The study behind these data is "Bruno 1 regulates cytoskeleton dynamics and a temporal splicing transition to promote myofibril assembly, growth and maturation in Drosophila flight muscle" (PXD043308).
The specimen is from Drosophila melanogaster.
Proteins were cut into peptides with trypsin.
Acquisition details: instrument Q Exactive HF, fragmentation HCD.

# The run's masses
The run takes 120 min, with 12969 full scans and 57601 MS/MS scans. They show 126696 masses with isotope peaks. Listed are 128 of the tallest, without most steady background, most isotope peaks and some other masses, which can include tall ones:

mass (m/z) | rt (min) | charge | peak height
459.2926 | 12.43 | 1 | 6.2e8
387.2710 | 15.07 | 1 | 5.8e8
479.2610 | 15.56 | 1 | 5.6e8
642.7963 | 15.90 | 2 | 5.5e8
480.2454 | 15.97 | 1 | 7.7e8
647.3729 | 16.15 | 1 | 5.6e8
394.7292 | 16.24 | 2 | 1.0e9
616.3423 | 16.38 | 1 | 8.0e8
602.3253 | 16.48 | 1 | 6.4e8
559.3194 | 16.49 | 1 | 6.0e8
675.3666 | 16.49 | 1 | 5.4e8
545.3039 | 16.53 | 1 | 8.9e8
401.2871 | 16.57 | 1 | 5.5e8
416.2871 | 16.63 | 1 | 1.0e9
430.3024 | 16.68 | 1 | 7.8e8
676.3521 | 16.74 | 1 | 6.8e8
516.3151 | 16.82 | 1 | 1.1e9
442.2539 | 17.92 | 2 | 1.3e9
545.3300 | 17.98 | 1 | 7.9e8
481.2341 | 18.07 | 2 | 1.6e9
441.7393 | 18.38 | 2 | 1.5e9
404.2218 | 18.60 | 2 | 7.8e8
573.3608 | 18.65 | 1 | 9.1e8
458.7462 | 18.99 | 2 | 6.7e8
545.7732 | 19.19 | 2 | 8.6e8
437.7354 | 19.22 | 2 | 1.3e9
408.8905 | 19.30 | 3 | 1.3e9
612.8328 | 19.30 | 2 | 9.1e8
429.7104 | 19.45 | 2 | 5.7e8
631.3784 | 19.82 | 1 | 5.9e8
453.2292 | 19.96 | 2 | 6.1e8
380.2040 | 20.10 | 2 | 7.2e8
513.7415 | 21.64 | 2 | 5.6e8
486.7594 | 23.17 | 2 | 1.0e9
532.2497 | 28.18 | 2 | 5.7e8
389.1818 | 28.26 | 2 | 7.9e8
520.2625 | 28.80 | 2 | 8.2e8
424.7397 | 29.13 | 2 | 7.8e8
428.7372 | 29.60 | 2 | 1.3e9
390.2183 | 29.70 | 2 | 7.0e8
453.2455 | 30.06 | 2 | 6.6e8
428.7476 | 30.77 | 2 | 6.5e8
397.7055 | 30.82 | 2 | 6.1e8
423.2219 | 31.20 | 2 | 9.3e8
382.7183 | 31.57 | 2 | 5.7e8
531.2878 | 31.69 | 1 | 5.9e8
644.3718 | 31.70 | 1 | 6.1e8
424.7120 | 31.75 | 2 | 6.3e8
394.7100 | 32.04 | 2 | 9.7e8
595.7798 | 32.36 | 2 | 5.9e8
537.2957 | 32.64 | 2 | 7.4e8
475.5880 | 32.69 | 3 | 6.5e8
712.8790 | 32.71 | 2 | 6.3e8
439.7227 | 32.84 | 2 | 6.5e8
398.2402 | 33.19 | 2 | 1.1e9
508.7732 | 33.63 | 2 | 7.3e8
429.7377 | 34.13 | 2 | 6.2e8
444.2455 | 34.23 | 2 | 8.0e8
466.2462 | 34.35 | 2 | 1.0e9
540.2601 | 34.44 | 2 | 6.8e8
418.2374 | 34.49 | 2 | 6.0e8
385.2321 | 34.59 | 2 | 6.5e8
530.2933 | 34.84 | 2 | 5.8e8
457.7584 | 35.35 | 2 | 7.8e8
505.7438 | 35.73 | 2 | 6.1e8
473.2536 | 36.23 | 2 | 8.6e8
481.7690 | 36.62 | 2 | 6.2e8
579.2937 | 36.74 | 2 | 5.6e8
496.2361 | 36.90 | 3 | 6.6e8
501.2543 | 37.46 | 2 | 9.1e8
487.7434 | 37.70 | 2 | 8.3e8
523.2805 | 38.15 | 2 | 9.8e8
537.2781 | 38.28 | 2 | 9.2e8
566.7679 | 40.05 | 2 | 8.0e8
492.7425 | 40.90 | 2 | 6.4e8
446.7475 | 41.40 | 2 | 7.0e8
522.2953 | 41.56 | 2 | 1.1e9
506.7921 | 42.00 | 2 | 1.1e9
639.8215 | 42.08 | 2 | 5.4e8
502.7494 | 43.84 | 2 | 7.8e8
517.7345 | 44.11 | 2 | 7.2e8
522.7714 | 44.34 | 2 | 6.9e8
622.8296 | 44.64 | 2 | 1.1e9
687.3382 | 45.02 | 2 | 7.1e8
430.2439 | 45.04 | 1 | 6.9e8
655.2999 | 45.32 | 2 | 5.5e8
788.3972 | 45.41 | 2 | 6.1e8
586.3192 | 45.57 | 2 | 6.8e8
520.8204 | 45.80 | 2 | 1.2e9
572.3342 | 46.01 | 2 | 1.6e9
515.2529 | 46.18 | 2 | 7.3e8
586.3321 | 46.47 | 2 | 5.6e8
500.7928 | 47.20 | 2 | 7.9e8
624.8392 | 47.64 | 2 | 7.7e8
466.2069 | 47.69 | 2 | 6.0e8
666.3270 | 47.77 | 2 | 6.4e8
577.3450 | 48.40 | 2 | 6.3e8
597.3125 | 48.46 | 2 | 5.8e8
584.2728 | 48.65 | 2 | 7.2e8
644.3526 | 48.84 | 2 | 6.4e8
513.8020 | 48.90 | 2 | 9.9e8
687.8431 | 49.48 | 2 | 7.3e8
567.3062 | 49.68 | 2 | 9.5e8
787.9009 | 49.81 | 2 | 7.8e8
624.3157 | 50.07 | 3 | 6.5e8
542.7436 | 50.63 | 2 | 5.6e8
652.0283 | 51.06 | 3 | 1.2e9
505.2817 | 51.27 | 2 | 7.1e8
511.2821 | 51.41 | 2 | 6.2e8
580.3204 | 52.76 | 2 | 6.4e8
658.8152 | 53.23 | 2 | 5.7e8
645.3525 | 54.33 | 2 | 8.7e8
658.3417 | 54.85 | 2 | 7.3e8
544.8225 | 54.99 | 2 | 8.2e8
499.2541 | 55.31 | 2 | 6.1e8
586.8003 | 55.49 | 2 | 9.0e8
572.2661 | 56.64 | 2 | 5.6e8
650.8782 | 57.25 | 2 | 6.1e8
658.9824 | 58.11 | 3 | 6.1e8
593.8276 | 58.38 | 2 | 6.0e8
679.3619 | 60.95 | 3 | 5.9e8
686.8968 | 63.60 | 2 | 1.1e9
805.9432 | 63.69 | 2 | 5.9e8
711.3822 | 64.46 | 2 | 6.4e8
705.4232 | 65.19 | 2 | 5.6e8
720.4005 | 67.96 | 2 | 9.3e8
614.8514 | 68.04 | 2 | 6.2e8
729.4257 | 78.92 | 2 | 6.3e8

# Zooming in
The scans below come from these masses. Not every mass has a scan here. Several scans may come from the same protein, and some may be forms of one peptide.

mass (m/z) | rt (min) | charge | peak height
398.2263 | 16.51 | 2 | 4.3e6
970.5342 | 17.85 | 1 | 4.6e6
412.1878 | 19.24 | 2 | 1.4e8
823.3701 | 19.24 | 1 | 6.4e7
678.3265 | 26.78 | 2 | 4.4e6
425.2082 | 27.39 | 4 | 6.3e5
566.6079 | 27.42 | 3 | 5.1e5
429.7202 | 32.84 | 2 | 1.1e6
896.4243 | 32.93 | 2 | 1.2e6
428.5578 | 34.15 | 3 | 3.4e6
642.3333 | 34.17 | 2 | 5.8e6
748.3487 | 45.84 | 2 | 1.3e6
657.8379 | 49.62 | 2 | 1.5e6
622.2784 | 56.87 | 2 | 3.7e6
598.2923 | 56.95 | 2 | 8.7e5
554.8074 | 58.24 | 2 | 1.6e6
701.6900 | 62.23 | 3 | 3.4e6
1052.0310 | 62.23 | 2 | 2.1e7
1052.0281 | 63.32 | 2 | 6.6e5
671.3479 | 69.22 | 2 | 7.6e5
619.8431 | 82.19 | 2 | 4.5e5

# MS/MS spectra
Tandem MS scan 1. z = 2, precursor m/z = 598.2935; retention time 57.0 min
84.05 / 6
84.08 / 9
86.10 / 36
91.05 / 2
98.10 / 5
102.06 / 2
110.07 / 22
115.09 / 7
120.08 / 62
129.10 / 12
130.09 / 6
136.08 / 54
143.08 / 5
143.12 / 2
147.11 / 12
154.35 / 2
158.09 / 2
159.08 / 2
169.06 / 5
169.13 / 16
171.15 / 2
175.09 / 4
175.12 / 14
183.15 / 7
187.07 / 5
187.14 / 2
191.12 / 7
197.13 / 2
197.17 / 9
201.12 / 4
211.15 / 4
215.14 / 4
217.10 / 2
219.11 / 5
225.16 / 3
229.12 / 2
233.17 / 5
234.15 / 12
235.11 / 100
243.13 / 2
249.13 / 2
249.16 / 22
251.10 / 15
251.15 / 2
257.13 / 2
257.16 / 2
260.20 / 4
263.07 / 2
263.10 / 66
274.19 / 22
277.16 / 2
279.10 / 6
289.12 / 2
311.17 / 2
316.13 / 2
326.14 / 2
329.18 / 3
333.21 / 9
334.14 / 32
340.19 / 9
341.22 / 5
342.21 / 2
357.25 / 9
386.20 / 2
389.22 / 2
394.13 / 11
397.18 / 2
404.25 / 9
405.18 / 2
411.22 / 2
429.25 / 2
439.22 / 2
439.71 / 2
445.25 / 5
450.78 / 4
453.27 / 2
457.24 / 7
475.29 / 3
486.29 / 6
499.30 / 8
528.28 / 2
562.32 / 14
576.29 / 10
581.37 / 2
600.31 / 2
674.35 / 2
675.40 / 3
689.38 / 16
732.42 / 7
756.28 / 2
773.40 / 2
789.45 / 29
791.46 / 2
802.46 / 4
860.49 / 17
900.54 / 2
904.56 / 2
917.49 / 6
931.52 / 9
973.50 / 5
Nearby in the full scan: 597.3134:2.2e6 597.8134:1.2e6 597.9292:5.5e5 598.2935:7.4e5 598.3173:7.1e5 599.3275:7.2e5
Labelled peaks: y1 = 175.12 | y2 = 274.19 | y4 = 445.25 | y5 = 576.29 | y6 = 689.38 | y7 = 802.46 | y8 = 917.49 | b2 = 279.10 | b3 = 394.13 | y1-NH3 = 158.09 | y2-NH3 = 257.16 | a2 = 251.10 | imm. L/I = 86.10 | imm. Y = 136.08
Leading candidate: DYDILMGNVR - 0.99
Protein: Acetylcholinesterase (Ace, P07140)
Another precursor seems to contribute: DFAAGGISAAVSK (2+, m/z 597.31): y1 = 147.11 | y2 = 234.15 | b2 = 263.10 | y3 = 333.21 | b3 = 334.14 | y4 = 404.25 | b4 = 405.18 | y5 = 475.29 | y6 = 562.32 | y7 = 675.40 | y8 = 732.42 | y9 = 789.45 | y10 = 860.49 | y11 = 931.52

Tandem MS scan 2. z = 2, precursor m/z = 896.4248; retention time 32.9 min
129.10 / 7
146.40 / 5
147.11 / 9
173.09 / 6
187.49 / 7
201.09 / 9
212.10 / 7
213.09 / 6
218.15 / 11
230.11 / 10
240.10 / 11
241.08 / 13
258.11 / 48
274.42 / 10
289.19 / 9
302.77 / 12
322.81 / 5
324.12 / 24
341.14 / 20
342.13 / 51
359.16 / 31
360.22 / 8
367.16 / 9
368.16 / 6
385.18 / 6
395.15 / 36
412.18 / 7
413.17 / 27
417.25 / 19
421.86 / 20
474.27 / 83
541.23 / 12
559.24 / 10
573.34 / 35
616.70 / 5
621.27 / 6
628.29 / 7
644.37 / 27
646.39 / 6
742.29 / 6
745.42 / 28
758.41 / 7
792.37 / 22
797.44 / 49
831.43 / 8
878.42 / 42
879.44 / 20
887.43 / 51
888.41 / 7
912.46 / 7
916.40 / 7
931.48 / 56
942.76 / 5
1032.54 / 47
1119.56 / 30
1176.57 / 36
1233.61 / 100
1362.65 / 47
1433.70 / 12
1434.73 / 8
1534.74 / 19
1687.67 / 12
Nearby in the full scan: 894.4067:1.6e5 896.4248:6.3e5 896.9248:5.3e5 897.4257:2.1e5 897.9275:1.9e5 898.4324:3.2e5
Labelled peaks: y1 = 147.11 | y2 = 218.15 | y3 = 289.19 | y4 = 360.22 | y5 = 417.25 | y6 = 474.27 | y7 = 573.34 | y8 = 644.37 | y9 = 745.42 | y11 = 931.48 | y12 = 1032.54 | y13 = 1119.56 | y14 = 1176.57 | y15 = 1233.61 | y16 = 1362.65 | y17 = 1433.70 | y18 = 1534.74 | b2 = 258.11 | b3 = 359.16 | b5 = 559.24 | y1-H2O = 129.10 | b2-H2O = 240.10 | b2-NH3 = 241.08 | b3-H2O = 341.14 | b3-NH3 = 342.13 | b4-H2O = 412.18 | b4-NH3 = 413.17 | b5-H2O = 541.23 | b8-H2O = 742.29 | a2 = 230.11 | precursor-H2O^2+ = 887.43 | int TA = 173.09 | int AE = 201.09
Leading candidate: QETAEGGSTGETAVGGAAAK - 0.99
Protein: FI17861p1 (Dmel\CG16700, Q9VX84)

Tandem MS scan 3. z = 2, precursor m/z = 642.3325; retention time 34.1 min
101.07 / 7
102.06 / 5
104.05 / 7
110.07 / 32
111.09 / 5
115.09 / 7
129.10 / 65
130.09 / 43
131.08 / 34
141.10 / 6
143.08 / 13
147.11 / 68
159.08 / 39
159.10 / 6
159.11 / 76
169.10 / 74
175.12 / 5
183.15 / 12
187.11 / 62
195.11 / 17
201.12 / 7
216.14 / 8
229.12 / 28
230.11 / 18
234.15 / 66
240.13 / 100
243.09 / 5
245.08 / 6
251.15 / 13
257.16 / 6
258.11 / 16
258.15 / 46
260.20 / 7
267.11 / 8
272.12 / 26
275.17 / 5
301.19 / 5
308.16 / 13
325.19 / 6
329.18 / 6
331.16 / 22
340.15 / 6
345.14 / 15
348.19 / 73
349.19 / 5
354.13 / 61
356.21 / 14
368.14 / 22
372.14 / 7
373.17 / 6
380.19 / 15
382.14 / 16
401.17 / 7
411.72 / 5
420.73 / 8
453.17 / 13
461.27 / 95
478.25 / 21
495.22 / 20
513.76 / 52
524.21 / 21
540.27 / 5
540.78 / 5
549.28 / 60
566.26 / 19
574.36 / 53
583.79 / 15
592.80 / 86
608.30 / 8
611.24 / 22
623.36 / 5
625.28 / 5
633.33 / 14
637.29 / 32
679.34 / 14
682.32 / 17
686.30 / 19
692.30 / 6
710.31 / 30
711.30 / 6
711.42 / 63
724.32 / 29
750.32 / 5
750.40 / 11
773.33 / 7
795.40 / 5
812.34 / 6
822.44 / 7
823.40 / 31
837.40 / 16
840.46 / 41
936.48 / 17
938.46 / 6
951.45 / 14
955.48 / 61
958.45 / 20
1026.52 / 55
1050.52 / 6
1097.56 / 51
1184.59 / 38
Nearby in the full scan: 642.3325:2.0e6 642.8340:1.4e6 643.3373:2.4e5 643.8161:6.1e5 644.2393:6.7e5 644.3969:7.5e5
Labelled peaks: y1 = 147.11 | y2 = 234.15 | y3 = 348.19 | y4 = 461.27 | y5 = 574.36 | y6 = 711.42 | y6^2+ = 356.21 | y7 = 840.46 | y7^2+ = 420.73 | y8 = 955.48 | y8^2+ = 478.25 | y9 = 1026.52 | y9^2+ = 513.76 | y10 = 1097.56 | y10^2+ = 549.28 | y11 = 1184.59 | y11^2+ = 592.80 | b2 = 187.11 | b3 = 258.15 | b4 = 329.18 | b7 = 710.31 | b8 = 823.40 | b9 = 936.48 | b10 = 1050.52 | y1-H2O = 129.10 | y1-NH3 = 130.09 | y2-H2O = 216.14 | y3-NH3 = 331.16 | y7-H2O = 822.44 | y7-H2O^2+ = 411.72 | y8-NH3 = 938.46 | y10-NH3^2+ = 540.78 | y11-H2O^2+ = 583.79 | b2-H2O = 169.10 | b3-H2O = 240.13 | b7-H2O = 692.30 | a2 = 159.11 | a4 = 301.19 | a7 = 682.32 | a8 = 795.40 | precursor-H2O^2+ = 633.33 | int AA-CO = 115.09 | int SA-CO = 131.08 | int AA = 143.08 | int SA = 159.08 | int SAA = 230.11 | int DE = 245.08 | int HI = 251.15 | int AAD = 258.11 | int EH = 267.11 | int SAAD = 345.14 | int EHI = 380.19 | int DEH = 382.14 | int ADEH = 453.17 | int DEHI = 495.22 | imm. E = 102.06 | imm. H = 110.07
Leading candidate: VSAADEHIINSK - 0.99
Protein: RNA-binding protein squid (sqd, Q08473)

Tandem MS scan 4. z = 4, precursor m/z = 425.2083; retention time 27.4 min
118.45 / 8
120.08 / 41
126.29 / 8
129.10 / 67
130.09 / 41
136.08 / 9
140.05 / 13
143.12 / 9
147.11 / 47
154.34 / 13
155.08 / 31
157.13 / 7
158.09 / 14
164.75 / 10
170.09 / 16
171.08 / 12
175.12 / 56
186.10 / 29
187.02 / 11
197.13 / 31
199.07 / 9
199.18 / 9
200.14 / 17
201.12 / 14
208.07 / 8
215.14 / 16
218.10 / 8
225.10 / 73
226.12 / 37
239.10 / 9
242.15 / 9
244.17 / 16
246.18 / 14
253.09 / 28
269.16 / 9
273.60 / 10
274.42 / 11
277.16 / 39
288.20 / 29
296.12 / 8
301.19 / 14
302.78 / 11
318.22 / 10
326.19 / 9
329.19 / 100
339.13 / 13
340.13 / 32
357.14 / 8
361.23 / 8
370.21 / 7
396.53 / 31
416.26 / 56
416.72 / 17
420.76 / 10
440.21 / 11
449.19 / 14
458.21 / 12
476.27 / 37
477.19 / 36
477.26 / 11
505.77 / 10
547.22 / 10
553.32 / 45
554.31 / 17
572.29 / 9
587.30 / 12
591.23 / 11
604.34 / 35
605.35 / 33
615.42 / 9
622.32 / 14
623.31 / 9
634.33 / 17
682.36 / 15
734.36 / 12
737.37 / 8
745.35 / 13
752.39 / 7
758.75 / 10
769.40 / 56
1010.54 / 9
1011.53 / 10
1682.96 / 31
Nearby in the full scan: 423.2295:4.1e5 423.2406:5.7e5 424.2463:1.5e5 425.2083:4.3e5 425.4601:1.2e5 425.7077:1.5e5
Labelled peaks: y1 = 175.12 | y2 = 288.20 | y3 = 416.26 | y4 = 553.32 | y4^2+ = 277.16 | y5 = 682.36 | y6 = 769.40 | y8^2+ = 477.26 | y9 = 1010.54 | y9^2+ = 505.77 | y13^2+ = 737.37 | b2 = 225.10 | b3 = 340.13 | b4 = 477.19 | b4^2+ = 239.10 | b5 = 591.23 | b5^2+ = 296.12 | y1-NH3 = 158.09 | a4 = 449.19 | int PGA = 226.12 | int GAL = 242.15
Leading candidate: SHDHNPGALSEHQLR - 0.99
Protein: Uncharacterized protein, isoform K (CG6448, M9PDE6)

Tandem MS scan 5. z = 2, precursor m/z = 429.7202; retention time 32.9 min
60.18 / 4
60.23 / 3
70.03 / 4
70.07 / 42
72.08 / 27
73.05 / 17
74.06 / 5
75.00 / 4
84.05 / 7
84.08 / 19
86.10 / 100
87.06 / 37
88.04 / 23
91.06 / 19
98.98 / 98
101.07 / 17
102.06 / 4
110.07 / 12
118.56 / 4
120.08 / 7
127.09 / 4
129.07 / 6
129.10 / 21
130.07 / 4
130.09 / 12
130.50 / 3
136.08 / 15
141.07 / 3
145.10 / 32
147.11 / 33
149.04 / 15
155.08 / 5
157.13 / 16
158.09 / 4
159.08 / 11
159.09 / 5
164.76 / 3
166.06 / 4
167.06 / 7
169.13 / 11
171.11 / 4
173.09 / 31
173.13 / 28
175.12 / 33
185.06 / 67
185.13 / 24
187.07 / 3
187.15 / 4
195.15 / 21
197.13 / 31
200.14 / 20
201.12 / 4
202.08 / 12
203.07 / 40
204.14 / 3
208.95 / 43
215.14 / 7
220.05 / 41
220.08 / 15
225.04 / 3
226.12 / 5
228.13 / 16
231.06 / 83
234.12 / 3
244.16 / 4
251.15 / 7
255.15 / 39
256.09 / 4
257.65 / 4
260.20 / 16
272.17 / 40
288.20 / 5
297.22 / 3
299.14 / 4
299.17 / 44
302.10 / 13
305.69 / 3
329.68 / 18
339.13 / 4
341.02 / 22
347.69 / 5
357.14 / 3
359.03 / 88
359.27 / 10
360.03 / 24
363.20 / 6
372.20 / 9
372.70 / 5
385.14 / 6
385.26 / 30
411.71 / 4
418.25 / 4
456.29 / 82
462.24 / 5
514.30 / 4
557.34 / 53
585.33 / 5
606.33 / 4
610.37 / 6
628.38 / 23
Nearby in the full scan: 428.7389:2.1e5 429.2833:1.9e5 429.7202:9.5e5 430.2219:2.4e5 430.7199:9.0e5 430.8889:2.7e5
Labelled peaks: y1 = 175.12 | y2 = 272.17 | y3 = 385.26 | y4 = 456.29 | y5 = 557.34 | y6 = 628.38 | b2 = 231.06 | b3 = 302.10 | y1-NH3 = 158.09 | y2-NH3 = 255.15 | y6-H2O = 610.37 | y6-H2O^2+ = 305.69 | y7-H2O^2+ = 363.20 | b4-H2O = 385.14 | a1 = 88.04 | a2 = 203.07 | imm. P = 70.07 | imm. T = 74.06 | imm. L/I = 86.10
Leading candidate: DDATALPR - 0.99
Protein: Acetylcholinesterase (Ace, P07140)

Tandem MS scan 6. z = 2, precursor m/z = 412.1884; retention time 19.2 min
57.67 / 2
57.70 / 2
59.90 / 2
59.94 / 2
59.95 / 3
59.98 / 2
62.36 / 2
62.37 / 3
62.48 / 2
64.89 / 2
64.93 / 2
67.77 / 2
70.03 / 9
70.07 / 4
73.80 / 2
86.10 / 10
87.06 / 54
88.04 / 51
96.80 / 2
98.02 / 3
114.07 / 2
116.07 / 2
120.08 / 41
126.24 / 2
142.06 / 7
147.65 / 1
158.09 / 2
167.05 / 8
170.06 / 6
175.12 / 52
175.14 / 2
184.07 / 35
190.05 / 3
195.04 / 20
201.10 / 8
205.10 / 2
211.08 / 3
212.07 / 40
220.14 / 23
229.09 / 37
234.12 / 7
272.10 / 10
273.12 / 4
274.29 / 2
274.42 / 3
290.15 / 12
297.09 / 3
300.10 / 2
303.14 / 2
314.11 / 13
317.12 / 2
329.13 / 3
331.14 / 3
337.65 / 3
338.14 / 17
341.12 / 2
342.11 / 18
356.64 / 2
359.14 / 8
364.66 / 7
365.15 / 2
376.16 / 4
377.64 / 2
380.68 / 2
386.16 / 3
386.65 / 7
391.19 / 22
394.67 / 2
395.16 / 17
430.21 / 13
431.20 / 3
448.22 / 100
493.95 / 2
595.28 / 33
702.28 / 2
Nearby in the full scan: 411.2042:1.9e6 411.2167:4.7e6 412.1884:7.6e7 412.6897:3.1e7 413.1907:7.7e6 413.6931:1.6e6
Labelled peaks: y1 = 175.12 | y2 = 290.15 | y3 = 391.19 | y4 = 448.22 | y5 = 595.28 | b2 = 229.09 | b3 = 376.16 | y1-NH3 = 158.09 | y2-NH3 = 273.12 | y4-H2O = 430.21 | b2-H2O = 211.08 | b2-NH3 = 212.07 | b3-NH3 = 359.14 | a1 = 87.06 | a2 = 201.10 | int FG = 205.10 | imm. D = 88.04 | imm. F = 120.08
Leading candidate: NNFGTDR - 0.99
Protein: Stretchin-Mlck, isoform R (Strn-Mlck, A1ZA73)

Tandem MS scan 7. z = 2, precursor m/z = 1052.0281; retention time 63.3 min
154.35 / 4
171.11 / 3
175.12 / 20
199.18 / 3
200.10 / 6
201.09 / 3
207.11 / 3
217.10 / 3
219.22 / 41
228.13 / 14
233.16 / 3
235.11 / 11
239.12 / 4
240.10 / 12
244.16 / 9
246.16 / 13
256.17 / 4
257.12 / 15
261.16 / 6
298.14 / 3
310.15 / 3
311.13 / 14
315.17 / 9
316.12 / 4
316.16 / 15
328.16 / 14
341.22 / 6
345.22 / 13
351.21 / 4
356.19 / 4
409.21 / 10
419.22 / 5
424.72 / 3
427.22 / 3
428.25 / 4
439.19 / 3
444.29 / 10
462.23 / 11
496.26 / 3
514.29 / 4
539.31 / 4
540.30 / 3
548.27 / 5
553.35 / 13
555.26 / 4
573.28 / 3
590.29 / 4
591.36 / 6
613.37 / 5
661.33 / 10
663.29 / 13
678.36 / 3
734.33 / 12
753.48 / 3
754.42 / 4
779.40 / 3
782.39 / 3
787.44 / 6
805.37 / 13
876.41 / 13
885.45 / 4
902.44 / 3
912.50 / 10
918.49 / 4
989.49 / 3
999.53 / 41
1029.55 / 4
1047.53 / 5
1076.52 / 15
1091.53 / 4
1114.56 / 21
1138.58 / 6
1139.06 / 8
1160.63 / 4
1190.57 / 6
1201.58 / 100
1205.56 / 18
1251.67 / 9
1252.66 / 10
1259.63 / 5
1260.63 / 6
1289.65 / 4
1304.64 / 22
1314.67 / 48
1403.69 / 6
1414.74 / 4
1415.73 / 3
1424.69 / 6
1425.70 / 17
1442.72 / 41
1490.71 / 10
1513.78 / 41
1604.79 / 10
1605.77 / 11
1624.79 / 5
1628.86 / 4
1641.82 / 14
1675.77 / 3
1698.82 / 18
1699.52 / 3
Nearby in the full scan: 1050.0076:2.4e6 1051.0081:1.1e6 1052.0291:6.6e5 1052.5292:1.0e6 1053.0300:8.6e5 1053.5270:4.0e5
Labelled peaks: y1 = 175.12 | y2 = 246.16 | y3 = 345.22 | y4 = 444.29 | y5 = 591.36 | y6 = 754.42 | y8 = 912.50 | y9 = 999.53 | y10 = 1114.56 | y11 = 1201.58 | y12 = 1314.67 | y13 = 1442.72 | y14 = 1513.78 | y15 = 1641.82 | y16^2+ = 885.45 | b2 = 235.11 | b4 = 462.23 | b5 = 590.29 | b6 = 661.33 | y13-NH3 = 1425.70 | y15-NH3 = 1624.79 | b2-H2O = 217.10 | b3-H2O = 316.16 | a2 = 207.11 | int VA = 171.11 | int QA = 200.10 | int VQ = 228.13 | int QQ = 257.12 | int SVQ = 315.17 | int QQA = 328.16 | int VQQ = 356.19
Leading candidate: FSVQQAQISDSGTYFVVAR - 0.99
Protein: Stretchin-Mlck, isoform R (Strn-Mlck, A1ZA73)

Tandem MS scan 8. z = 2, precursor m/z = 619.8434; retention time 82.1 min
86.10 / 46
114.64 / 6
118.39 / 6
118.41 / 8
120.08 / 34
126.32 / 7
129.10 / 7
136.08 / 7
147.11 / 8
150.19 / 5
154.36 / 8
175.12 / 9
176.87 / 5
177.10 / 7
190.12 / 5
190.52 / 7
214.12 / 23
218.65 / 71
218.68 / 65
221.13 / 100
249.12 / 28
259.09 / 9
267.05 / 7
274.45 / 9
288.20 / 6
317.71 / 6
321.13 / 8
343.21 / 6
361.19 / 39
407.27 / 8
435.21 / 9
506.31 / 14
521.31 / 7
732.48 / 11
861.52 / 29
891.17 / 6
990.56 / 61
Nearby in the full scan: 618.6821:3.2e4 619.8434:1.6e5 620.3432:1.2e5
Labelled peaks: y1 = 175.12 | y4 = 506.31 | y6 = 732.48 | y7 = 861.52 | y8 = 990.56 | b2 = 249.12 | a2 = 221.13 | int EE = 259.09 | imm. L/I = 86.10 | imm. F = 120.08
Leading candidate: TFEEILALFR - 0.99
Protein: Glucose transporter type 1 (Glut1, Q8IRI6)

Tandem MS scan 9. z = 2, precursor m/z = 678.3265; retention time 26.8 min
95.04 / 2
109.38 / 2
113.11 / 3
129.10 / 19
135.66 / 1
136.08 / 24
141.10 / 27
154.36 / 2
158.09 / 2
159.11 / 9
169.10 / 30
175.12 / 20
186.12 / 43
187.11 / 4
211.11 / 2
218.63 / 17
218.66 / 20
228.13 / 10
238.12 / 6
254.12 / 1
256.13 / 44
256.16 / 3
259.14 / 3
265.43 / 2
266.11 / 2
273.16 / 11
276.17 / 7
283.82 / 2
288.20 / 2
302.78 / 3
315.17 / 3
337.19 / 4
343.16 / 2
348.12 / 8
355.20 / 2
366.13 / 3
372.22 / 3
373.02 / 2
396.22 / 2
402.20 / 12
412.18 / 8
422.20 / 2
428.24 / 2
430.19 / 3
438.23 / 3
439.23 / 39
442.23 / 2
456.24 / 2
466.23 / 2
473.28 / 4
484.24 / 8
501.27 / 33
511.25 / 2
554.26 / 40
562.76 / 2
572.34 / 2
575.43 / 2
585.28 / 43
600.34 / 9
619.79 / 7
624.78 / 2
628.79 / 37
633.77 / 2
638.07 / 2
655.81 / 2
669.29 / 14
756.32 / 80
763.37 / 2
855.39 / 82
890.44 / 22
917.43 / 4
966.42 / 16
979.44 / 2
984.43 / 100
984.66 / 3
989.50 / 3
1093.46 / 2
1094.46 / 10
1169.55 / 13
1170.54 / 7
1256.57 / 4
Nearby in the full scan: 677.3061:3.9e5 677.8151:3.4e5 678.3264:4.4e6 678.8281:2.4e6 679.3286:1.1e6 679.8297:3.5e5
Labelled peaks: y1 = 175.12 | y2 = 276.17 | y3 = 439.23 | y4 = 554.26 | y5 = 669.29 | y6 = 756.32 | y7 = 855.39 | y8 = 984.43 | y9 = 1169.55 | y9^2+ = 585.28 | y10 = 1256.57 | y10^2+ = 628.79 | b2 = 187.11 | b3 = 372.22 | b4 = 501.27 | b5 = 600.34 | b8 = 917.43 | y1-NH3 = 158.09 | y2-NH3 = 259.14 | y3-NH3 = 422.20 | y8-H2O = 966.42 | y10-H2O^2+ = 619.79 | b2-H2O = 169.10 | b3-NH3 = 355.20 | b4-NH3 = 484.24 | a2 = 159.11 | a4 = 473.28 | a5 = 572.34 | int SK(cam) = 273.16 | int K(cam)E = 315.17 | int SK(cam)E = 402.20 | imm. Y = 136.08
Leading candidate: VSK(cam)EVSDDYTR - 0.90
Protein: Stretchin-Mlck, isoform R (Strn-Mlck, A1ZA73)

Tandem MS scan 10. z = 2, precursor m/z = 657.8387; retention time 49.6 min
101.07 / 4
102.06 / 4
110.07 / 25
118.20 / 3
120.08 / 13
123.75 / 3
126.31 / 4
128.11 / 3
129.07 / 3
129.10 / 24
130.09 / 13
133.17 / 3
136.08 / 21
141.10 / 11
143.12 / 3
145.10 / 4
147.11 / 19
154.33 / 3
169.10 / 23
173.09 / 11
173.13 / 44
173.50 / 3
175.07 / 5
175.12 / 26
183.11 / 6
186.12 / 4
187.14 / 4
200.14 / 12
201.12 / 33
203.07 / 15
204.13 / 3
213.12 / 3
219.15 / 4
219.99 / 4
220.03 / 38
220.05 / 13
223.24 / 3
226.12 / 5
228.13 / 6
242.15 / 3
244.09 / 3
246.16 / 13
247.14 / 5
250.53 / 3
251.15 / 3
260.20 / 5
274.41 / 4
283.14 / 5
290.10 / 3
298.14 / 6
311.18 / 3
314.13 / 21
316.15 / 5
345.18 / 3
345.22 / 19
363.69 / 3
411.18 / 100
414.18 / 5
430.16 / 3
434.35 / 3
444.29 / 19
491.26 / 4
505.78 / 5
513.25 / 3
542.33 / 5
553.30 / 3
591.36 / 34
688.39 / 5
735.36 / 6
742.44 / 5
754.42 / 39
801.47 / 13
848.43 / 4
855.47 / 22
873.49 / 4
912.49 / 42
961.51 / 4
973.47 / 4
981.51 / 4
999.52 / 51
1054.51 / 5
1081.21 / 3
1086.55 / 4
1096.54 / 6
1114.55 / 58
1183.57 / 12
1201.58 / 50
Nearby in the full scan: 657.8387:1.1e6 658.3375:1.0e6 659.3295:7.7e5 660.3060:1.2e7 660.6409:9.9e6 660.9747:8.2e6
Compared with scan 7, the neutral mass is about 788.38 Da lighter. Recurring here: scan 7's y3, y4, y5, y6, y8, y9, y10 and y11.
Labelled peaks: y1 = 175.12 | y2 = 246.16 | y3 = 345.22 | y4 = 444.29 | y5 = 591.36 | y6 = 754.42 | y7 = 855.47 | y8 = 912.49 | y9 = 999.52 | y10 = 1114.55 | y11 = 1201.58 | b2 = 201.12 | b3 = 316.15 | y9-H2O = 981.51 | y9-H2O^2+ = 491.26 | y10-H2O = 1096.54 | y11-H2O = 1183.57 | b2-H2O = 183.11 | b3-H2O = 298.14 | a2 = 173.13 | int SD-CO = 175.07 | int SD = 203.07 | int FV-CO = 219.15 | int FV = 247.14 | int SDS = 290.10 | imm. F = 120.08 | imm. Y = 136.08
Leading candidate: ISDSGTYFVVAR - 0.99
Protein: Stretchin-Mlck, isoform R (Strn-Mlck, A1ZA73)

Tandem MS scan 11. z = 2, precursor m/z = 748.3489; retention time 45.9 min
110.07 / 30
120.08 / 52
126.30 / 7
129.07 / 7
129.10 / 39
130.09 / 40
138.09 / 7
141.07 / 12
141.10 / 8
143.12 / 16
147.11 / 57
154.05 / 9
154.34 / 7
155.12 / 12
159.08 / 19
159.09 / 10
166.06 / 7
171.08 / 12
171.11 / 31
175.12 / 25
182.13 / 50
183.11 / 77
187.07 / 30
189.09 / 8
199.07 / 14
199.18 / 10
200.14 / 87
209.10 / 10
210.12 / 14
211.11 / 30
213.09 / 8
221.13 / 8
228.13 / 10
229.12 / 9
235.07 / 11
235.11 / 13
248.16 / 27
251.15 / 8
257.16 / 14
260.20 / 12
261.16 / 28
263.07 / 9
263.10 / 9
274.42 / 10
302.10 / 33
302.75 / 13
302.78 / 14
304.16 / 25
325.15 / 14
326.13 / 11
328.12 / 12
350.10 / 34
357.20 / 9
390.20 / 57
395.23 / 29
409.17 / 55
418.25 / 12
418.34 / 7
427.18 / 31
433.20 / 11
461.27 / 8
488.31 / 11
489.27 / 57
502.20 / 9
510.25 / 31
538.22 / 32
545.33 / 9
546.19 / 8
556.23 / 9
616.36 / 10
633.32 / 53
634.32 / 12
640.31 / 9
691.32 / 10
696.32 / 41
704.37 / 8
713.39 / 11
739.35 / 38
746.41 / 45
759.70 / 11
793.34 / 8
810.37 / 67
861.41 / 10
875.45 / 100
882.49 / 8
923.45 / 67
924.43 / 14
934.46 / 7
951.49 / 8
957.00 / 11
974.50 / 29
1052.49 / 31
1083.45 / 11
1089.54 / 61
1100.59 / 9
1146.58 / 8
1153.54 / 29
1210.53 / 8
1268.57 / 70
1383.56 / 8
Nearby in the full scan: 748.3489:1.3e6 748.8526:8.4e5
Labelled peaks: y1 = 147.11 | y2 = 248.16 | y3 = 395.23 | y4 = 510.25 | y6 = 696.32 | y7 = 810.37 | y8 = 923.45 | y9 = 1052.49 | y10 = 1153.54 | y11 = 1268.57 | b2 = 228.13 | y1-H2O = 129.10 | y1-NH3 = 130.09 | y7-NH3 = 793.34 | b2-H2O = 210.12 | b2-NH3 = 211.11 | b3-H2O = 325.15 | b3-NH3 = 326.13 | b4-NH3 = 427.18 | b5-NH3 = 556.23 | b10-H2O = 1083.45 | a2 = 200.14 | precursor-H2O^2+ = 739.35 | int GED = 302.10 | imm. F = 120.08
Leading candidate: QVDTEINGEDFTK - 0.99
Protein: RNA-binding protein squid (sqd, Q08473)

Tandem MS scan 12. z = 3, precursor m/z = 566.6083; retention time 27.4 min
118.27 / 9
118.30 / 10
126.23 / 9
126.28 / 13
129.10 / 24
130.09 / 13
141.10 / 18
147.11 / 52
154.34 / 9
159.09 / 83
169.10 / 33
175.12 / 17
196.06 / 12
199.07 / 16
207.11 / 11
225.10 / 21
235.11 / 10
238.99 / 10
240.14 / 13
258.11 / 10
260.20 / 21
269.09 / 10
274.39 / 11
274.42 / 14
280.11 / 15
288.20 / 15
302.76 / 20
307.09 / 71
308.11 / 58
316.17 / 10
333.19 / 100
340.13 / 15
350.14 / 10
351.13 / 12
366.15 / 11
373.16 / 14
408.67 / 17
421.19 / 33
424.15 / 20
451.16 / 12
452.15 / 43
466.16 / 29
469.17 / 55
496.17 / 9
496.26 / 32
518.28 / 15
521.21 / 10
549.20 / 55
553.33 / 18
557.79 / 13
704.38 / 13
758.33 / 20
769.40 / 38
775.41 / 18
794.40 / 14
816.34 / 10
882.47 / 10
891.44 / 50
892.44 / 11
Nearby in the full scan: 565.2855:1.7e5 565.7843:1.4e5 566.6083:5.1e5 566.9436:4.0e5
Same neutral mass as scan 4, in a different charge state and at about the same time. Shared peaks include scan 4's b2, b3, y1, y2, y4 and y6.
Labelled peaks: y1 = 175.12 | y2 = 288.20 | y4 = 553.33 | y6 = 769.40 | y7 = 882.47 | b2 = 225.10 | b3 = 340.13 | b7^2+ = 373.16 | b8 = 816.34 | b8^2+ = 408.67
Leading candidate: SHDHNPGALSEHQLR - 0.90
Protein: Uncharacterized protein, isoform K (CG6448, M9PDE6)

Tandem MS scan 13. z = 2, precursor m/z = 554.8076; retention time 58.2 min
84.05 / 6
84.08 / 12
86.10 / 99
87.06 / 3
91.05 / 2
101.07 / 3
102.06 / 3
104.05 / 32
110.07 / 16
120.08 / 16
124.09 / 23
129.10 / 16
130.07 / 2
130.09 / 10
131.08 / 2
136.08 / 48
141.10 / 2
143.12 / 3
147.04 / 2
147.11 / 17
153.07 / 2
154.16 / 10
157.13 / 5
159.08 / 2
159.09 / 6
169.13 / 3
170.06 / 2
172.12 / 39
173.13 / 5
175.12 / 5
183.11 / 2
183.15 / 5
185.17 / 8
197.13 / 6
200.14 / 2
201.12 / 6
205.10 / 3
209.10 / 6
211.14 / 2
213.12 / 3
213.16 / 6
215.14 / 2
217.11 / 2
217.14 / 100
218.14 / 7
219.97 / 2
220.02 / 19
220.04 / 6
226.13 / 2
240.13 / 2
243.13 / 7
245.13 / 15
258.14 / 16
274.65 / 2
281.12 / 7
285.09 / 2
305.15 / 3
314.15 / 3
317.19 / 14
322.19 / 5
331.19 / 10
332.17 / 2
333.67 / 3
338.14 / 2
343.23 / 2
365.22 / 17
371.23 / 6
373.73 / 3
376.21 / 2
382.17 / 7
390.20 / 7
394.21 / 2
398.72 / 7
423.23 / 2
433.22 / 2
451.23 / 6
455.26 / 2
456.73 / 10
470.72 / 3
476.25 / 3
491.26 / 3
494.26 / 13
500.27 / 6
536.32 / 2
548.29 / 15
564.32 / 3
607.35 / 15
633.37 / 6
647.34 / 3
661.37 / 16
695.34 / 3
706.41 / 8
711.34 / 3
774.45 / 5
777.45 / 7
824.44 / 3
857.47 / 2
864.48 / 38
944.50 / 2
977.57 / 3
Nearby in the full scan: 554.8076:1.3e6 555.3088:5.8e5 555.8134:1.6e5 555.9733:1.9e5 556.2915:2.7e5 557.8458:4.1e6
Labelled peaks: y1 = 147.11 | y3 = 365.22 | y4 = 494.26 | y5 = 607.35 | y6 = 706.41 | y7 = 777.45 | y8 = 864.48 | y9 = 977.57 | b2 = 245.13 | b3 = 332.17 | y1-H2O = 129.10 | y1-NH3 = 130.09 | y2-H2O = 200.14 | y2-NH3 = 201.12 | y4-H2O = 476.25 | b3-H2O = 314.15 | b9-H2O = 944.50 | a2 = 217.14 | int SA-CO = 131.08 | int SA = 159.08 | int VI-CO = 185.17 | int VI = 213.16 | int IE-CO = 215.14 | int SAV-H2O = 240.13 | int IE = 243.13 | int SAV = 258.14 | int LSAV = 371.23 | int IEF = 390.20 | imm. E-H2O = 84.05 | imm. K-NH3 = 84.08 | imm. L/I = 86.10 | imm. E = 102.06 | imm. M = 104.05 | imm. F = 120.08
Leading candidate: MLSAVIEFAK - 0.99
Protein: Acetylcholinesterase (Ace, P07140)

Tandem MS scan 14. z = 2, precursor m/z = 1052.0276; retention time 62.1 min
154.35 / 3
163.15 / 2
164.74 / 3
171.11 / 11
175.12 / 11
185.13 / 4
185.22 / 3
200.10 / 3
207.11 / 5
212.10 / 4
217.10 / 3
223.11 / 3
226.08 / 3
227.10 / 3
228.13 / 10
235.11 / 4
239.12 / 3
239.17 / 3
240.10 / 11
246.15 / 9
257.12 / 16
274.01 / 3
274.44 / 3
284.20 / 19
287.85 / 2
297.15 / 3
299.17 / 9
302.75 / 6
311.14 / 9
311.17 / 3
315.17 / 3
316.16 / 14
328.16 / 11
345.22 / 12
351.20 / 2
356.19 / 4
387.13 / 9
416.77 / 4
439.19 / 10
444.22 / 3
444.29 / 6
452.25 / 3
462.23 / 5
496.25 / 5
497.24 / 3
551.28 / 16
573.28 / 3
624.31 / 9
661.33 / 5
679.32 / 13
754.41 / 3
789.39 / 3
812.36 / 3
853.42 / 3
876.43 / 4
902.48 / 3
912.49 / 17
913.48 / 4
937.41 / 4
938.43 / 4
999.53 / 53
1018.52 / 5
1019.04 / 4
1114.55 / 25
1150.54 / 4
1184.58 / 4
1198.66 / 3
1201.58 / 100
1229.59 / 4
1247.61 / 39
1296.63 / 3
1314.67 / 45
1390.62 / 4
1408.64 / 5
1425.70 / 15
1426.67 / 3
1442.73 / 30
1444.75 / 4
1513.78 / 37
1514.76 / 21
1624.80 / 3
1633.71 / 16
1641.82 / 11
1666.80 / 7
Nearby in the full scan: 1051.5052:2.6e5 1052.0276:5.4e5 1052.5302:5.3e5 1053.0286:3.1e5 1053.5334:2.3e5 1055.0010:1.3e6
The same precursor as scan 7. Recurring here: that scan's y8, y9, y10, y11, y12, y13, y14 and y15.
Labelled peaks: y1 = 175.12 | y2 = 246.15 | y3 = 345.22 | y4 = 444.29 | y6 = 754.41 | y8 = 912.49 | y9 = 999.53 | y10 = 1114.55 | y11 = 1201.58 | y12 = 1314.67 | y13 = 1442.73 | y14 = 1513.78 | y15 = 1641.82 | b2 = 235.11 | b4 = 462.23 | b6 = 661.33 | b7 = 789.39 | b8 = 902.48 | y13-NH3 = 1425.70 | y15-NH3 = 1624.80 | y16-H2O^2+ = 876.43 | b2-H2O = 217.10 | b3-H2O = 316.16 | b4-H2O = 444.22 | a2 = 207.11 | int VA = 171.11 | int QA = 200.10 | int VQ = 228.13 | int QQ = 257.12 | int SVQ-H2O = 297.15 | int SVQ = 315.17 | int QQA = 328.16 | int VQQ = 356.19
Leading candidate: FSVQQAQISDSGTYFVVAR - 0.99
Protein: Stretchin-Mlck, isoform R (Strn-Mlck, A1ZA73)

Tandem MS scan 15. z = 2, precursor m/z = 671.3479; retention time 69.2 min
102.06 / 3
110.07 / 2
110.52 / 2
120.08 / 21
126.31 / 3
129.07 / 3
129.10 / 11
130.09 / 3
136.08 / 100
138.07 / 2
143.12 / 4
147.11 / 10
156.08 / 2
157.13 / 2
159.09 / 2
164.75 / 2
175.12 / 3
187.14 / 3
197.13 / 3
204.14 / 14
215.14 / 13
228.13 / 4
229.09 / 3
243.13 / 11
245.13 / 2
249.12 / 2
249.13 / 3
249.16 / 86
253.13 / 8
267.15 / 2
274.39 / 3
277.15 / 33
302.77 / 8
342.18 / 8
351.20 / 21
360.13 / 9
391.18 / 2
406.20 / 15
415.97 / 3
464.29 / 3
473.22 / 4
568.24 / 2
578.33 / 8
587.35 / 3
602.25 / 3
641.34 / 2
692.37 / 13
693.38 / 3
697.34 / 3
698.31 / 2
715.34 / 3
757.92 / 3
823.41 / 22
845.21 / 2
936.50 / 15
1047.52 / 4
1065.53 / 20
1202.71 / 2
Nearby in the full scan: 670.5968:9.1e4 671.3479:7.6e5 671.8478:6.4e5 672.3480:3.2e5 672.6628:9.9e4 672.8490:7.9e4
Labelled peaks: y1 = 147.11 | y2 = 204.14 | y3 = 351.20 | y4 = 464.29 | y5 = 578.33 | y6 = 692.37 | y7 = 823.41 | y8 = 936.50 | y9 = 1065.53 | b2 = 277.15 | b3 = 406.20 | y1-H2O = 129.10 | y1-NH3 = 130.09 | y9-H2O = 1047.52 | a2 = 249.16 | int LE-CO = 215.14 | int NI = 228.13 | int NN = 229.09 | int LE = 243.13 | int NNI = 342.18 | int MNN = 360.13 | int IMNN = 473.22 | imm. E = 102.06 | imm. F = 120.08 | imm. Y = 136.08
Leading candidate: YLEIMNNIFGK - 0.99
Protein: Acetylcholinesterase (Ace, P07140)

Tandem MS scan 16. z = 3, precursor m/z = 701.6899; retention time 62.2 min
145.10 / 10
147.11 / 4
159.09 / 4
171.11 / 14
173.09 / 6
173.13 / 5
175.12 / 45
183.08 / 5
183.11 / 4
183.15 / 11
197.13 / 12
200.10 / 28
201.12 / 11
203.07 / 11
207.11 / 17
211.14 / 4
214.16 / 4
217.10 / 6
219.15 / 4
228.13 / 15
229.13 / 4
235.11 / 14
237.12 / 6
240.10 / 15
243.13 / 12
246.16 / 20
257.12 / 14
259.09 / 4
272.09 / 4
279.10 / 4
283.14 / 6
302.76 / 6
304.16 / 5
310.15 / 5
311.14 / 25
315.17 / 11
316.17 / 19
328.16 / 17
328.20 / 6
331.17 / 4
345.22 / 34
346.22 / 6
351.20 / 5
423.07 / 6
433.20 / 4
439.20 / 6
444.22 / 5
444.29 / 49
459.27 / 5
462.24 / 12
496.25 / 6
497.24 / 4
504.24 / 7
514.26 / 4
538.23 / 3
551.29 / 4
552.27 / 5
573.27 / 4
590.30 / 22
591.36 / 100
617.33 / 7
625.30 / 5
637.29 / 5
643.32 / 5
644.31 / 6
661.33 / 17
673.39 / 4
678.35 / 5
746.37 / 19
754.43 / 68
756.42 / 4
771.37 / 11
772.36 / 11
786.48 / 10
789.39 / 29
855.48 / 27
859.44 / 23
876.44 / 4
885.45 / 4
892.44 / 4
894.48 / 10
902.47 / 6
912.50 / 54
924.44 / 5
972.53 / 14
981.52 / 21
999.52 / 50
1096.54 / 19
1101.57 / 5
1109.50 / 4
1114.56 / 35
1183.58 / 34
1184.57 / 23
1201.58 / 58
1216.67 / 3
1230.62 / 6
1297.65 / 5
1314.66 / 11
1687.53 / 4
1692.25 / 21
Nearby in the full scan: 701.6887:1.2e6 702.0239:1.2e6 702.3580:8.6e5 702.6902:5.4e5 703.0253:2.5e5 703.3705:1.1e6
The same neutral mass as scan 7, in a different charge state. The peaks in common include scan 7's y5, y6, y8, y9, y10, y11, y12 and y16^2+.
Labelled peaks: y1 = 175.12 | y2 = 246.16 | y3 = 345.22 | y4 = 444.29 | y5 = 591.36 | y6 = 754.43 | y7 = 855.48 | y8 = 912.50 | y9 = 999.52 | y10 = 1114.56 | y11 = 1201.58 | y12 = 1314.66 | y16^2+ = 885.45 | b2 = 235.11 | b4 = 462.24 | b5 = 590.30 | b6 = 661.33 | b7 = 789.39 | b8 = 902.47 | y2-NH3 = 229.13 | y3-NH3 = 328.20 | y8-H2O = 894.48 | y9-H2O = 981.52 | y10-H2O = 1096.54 | y11-H2O = 1183.58 | y11-NH3 = 1184.57 | y12-NH3 = 1297.65 | y16-H2O^2+ = 876.44 | b2-H2O = 217.10 | b3-H2O = 316.17 | b4-H2O = 444.22 | b5-NH3 = 573.27 | b6-H2O = 643.32 | b6-NH3 = 644.31 | b7-H2O = 771.37 | b7-NH3 = 772.36 | a2 = 207.11 | int VA = 171.11 | int IS-CO = 173.13 | int IS-H2O = 183.11 | int QA = 200.10 | int IS = 201.12 | int SD = 203.07 | int VQ = 228.13 | int QQ = 257.12 | int SVQ = 315.17 | int QQA = 328.16
Leading candidate: FSVQQAQISDSGTYFVVAR - 0.99
Protein: Stretchin-Mlck, isoform R (Strn-Mlck, A1ZA73)

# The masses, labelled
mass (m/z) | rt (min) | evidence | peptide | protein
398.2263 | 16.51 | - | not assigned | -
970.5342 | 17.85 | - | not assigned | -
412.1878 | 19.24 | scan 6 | NNFGTDR | Strn-Mlck
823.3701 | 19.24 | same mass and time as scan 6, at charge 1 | NNFGTDR | Strn-Mlck
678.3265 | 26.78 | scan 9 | VSK(cam)EVSDDYTR | Strn-Mlck
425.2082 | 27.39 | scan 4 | SHDHNPGALSEHQLR | Uncharacterized protein, isoform K (M9PDE6)
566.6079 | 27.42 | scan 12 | SHDHNPGALSEHQLR | Uncharacterized protein, isoform K (M9PDE6)
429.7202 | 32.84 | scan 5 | DDATALPR | Ace
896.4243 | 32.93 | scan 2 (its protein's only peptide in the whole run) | QETAEGGSTGETAVGGAAAK | FI17861p1 (Q9VX84) (rests on one peptide)
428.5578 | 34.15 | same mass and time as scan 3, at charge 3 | VSAADEHIINSK | sqd
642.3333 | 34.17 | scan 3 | VSAADEHIINSK | sqd
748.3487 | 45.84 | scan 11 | QVDTEINGEDFTK | sqd
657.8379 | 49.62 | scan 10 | ISDSGTYFVVAR | Strn-Mlck
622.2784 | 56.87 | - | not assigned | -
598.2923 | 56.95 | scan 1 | DYDILMGNVR | Ace
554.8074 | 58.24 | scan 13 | MLSAVIEFAK | Ace
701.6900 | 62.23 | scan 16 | FSVQQAQISDSGTYFVVAR | Strn-Mlck
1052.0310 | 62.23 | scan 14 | FSVQQAQISDSGTYFVVAR | Strn-Mlck
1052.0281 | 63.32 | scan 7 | FSVQQAQISDSGTYFVVAR | Strn-Mlck
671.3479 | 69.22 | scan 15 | YLEIMNNIFGK | Ace
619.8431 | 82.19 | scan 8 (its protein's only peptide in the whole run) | TFEEILALFR | Glut1 (rests on one peptide)

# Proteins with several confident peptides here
- Scans 1, 5, 13 and 15: 4 peptides of Acetylcholinesterase (Ace, P07140). These scans cover residues 394-403, 421-428, 431-441 and 547-556 of its 649 residues.
- Scans 3 and 11: 2 peptides of RNA-binding protein squid (sqd, Q08473). These scans cover residues 6-18 and 113-124 of its 344 residues.
- Scans 6, 7, 9, 10, 14 and 16: 4 peptides of Stretchin-Mlck, isoform R (Strn-Mlck, A1ZA73). These scans cover residues 1867-1903 of its 1918 residues.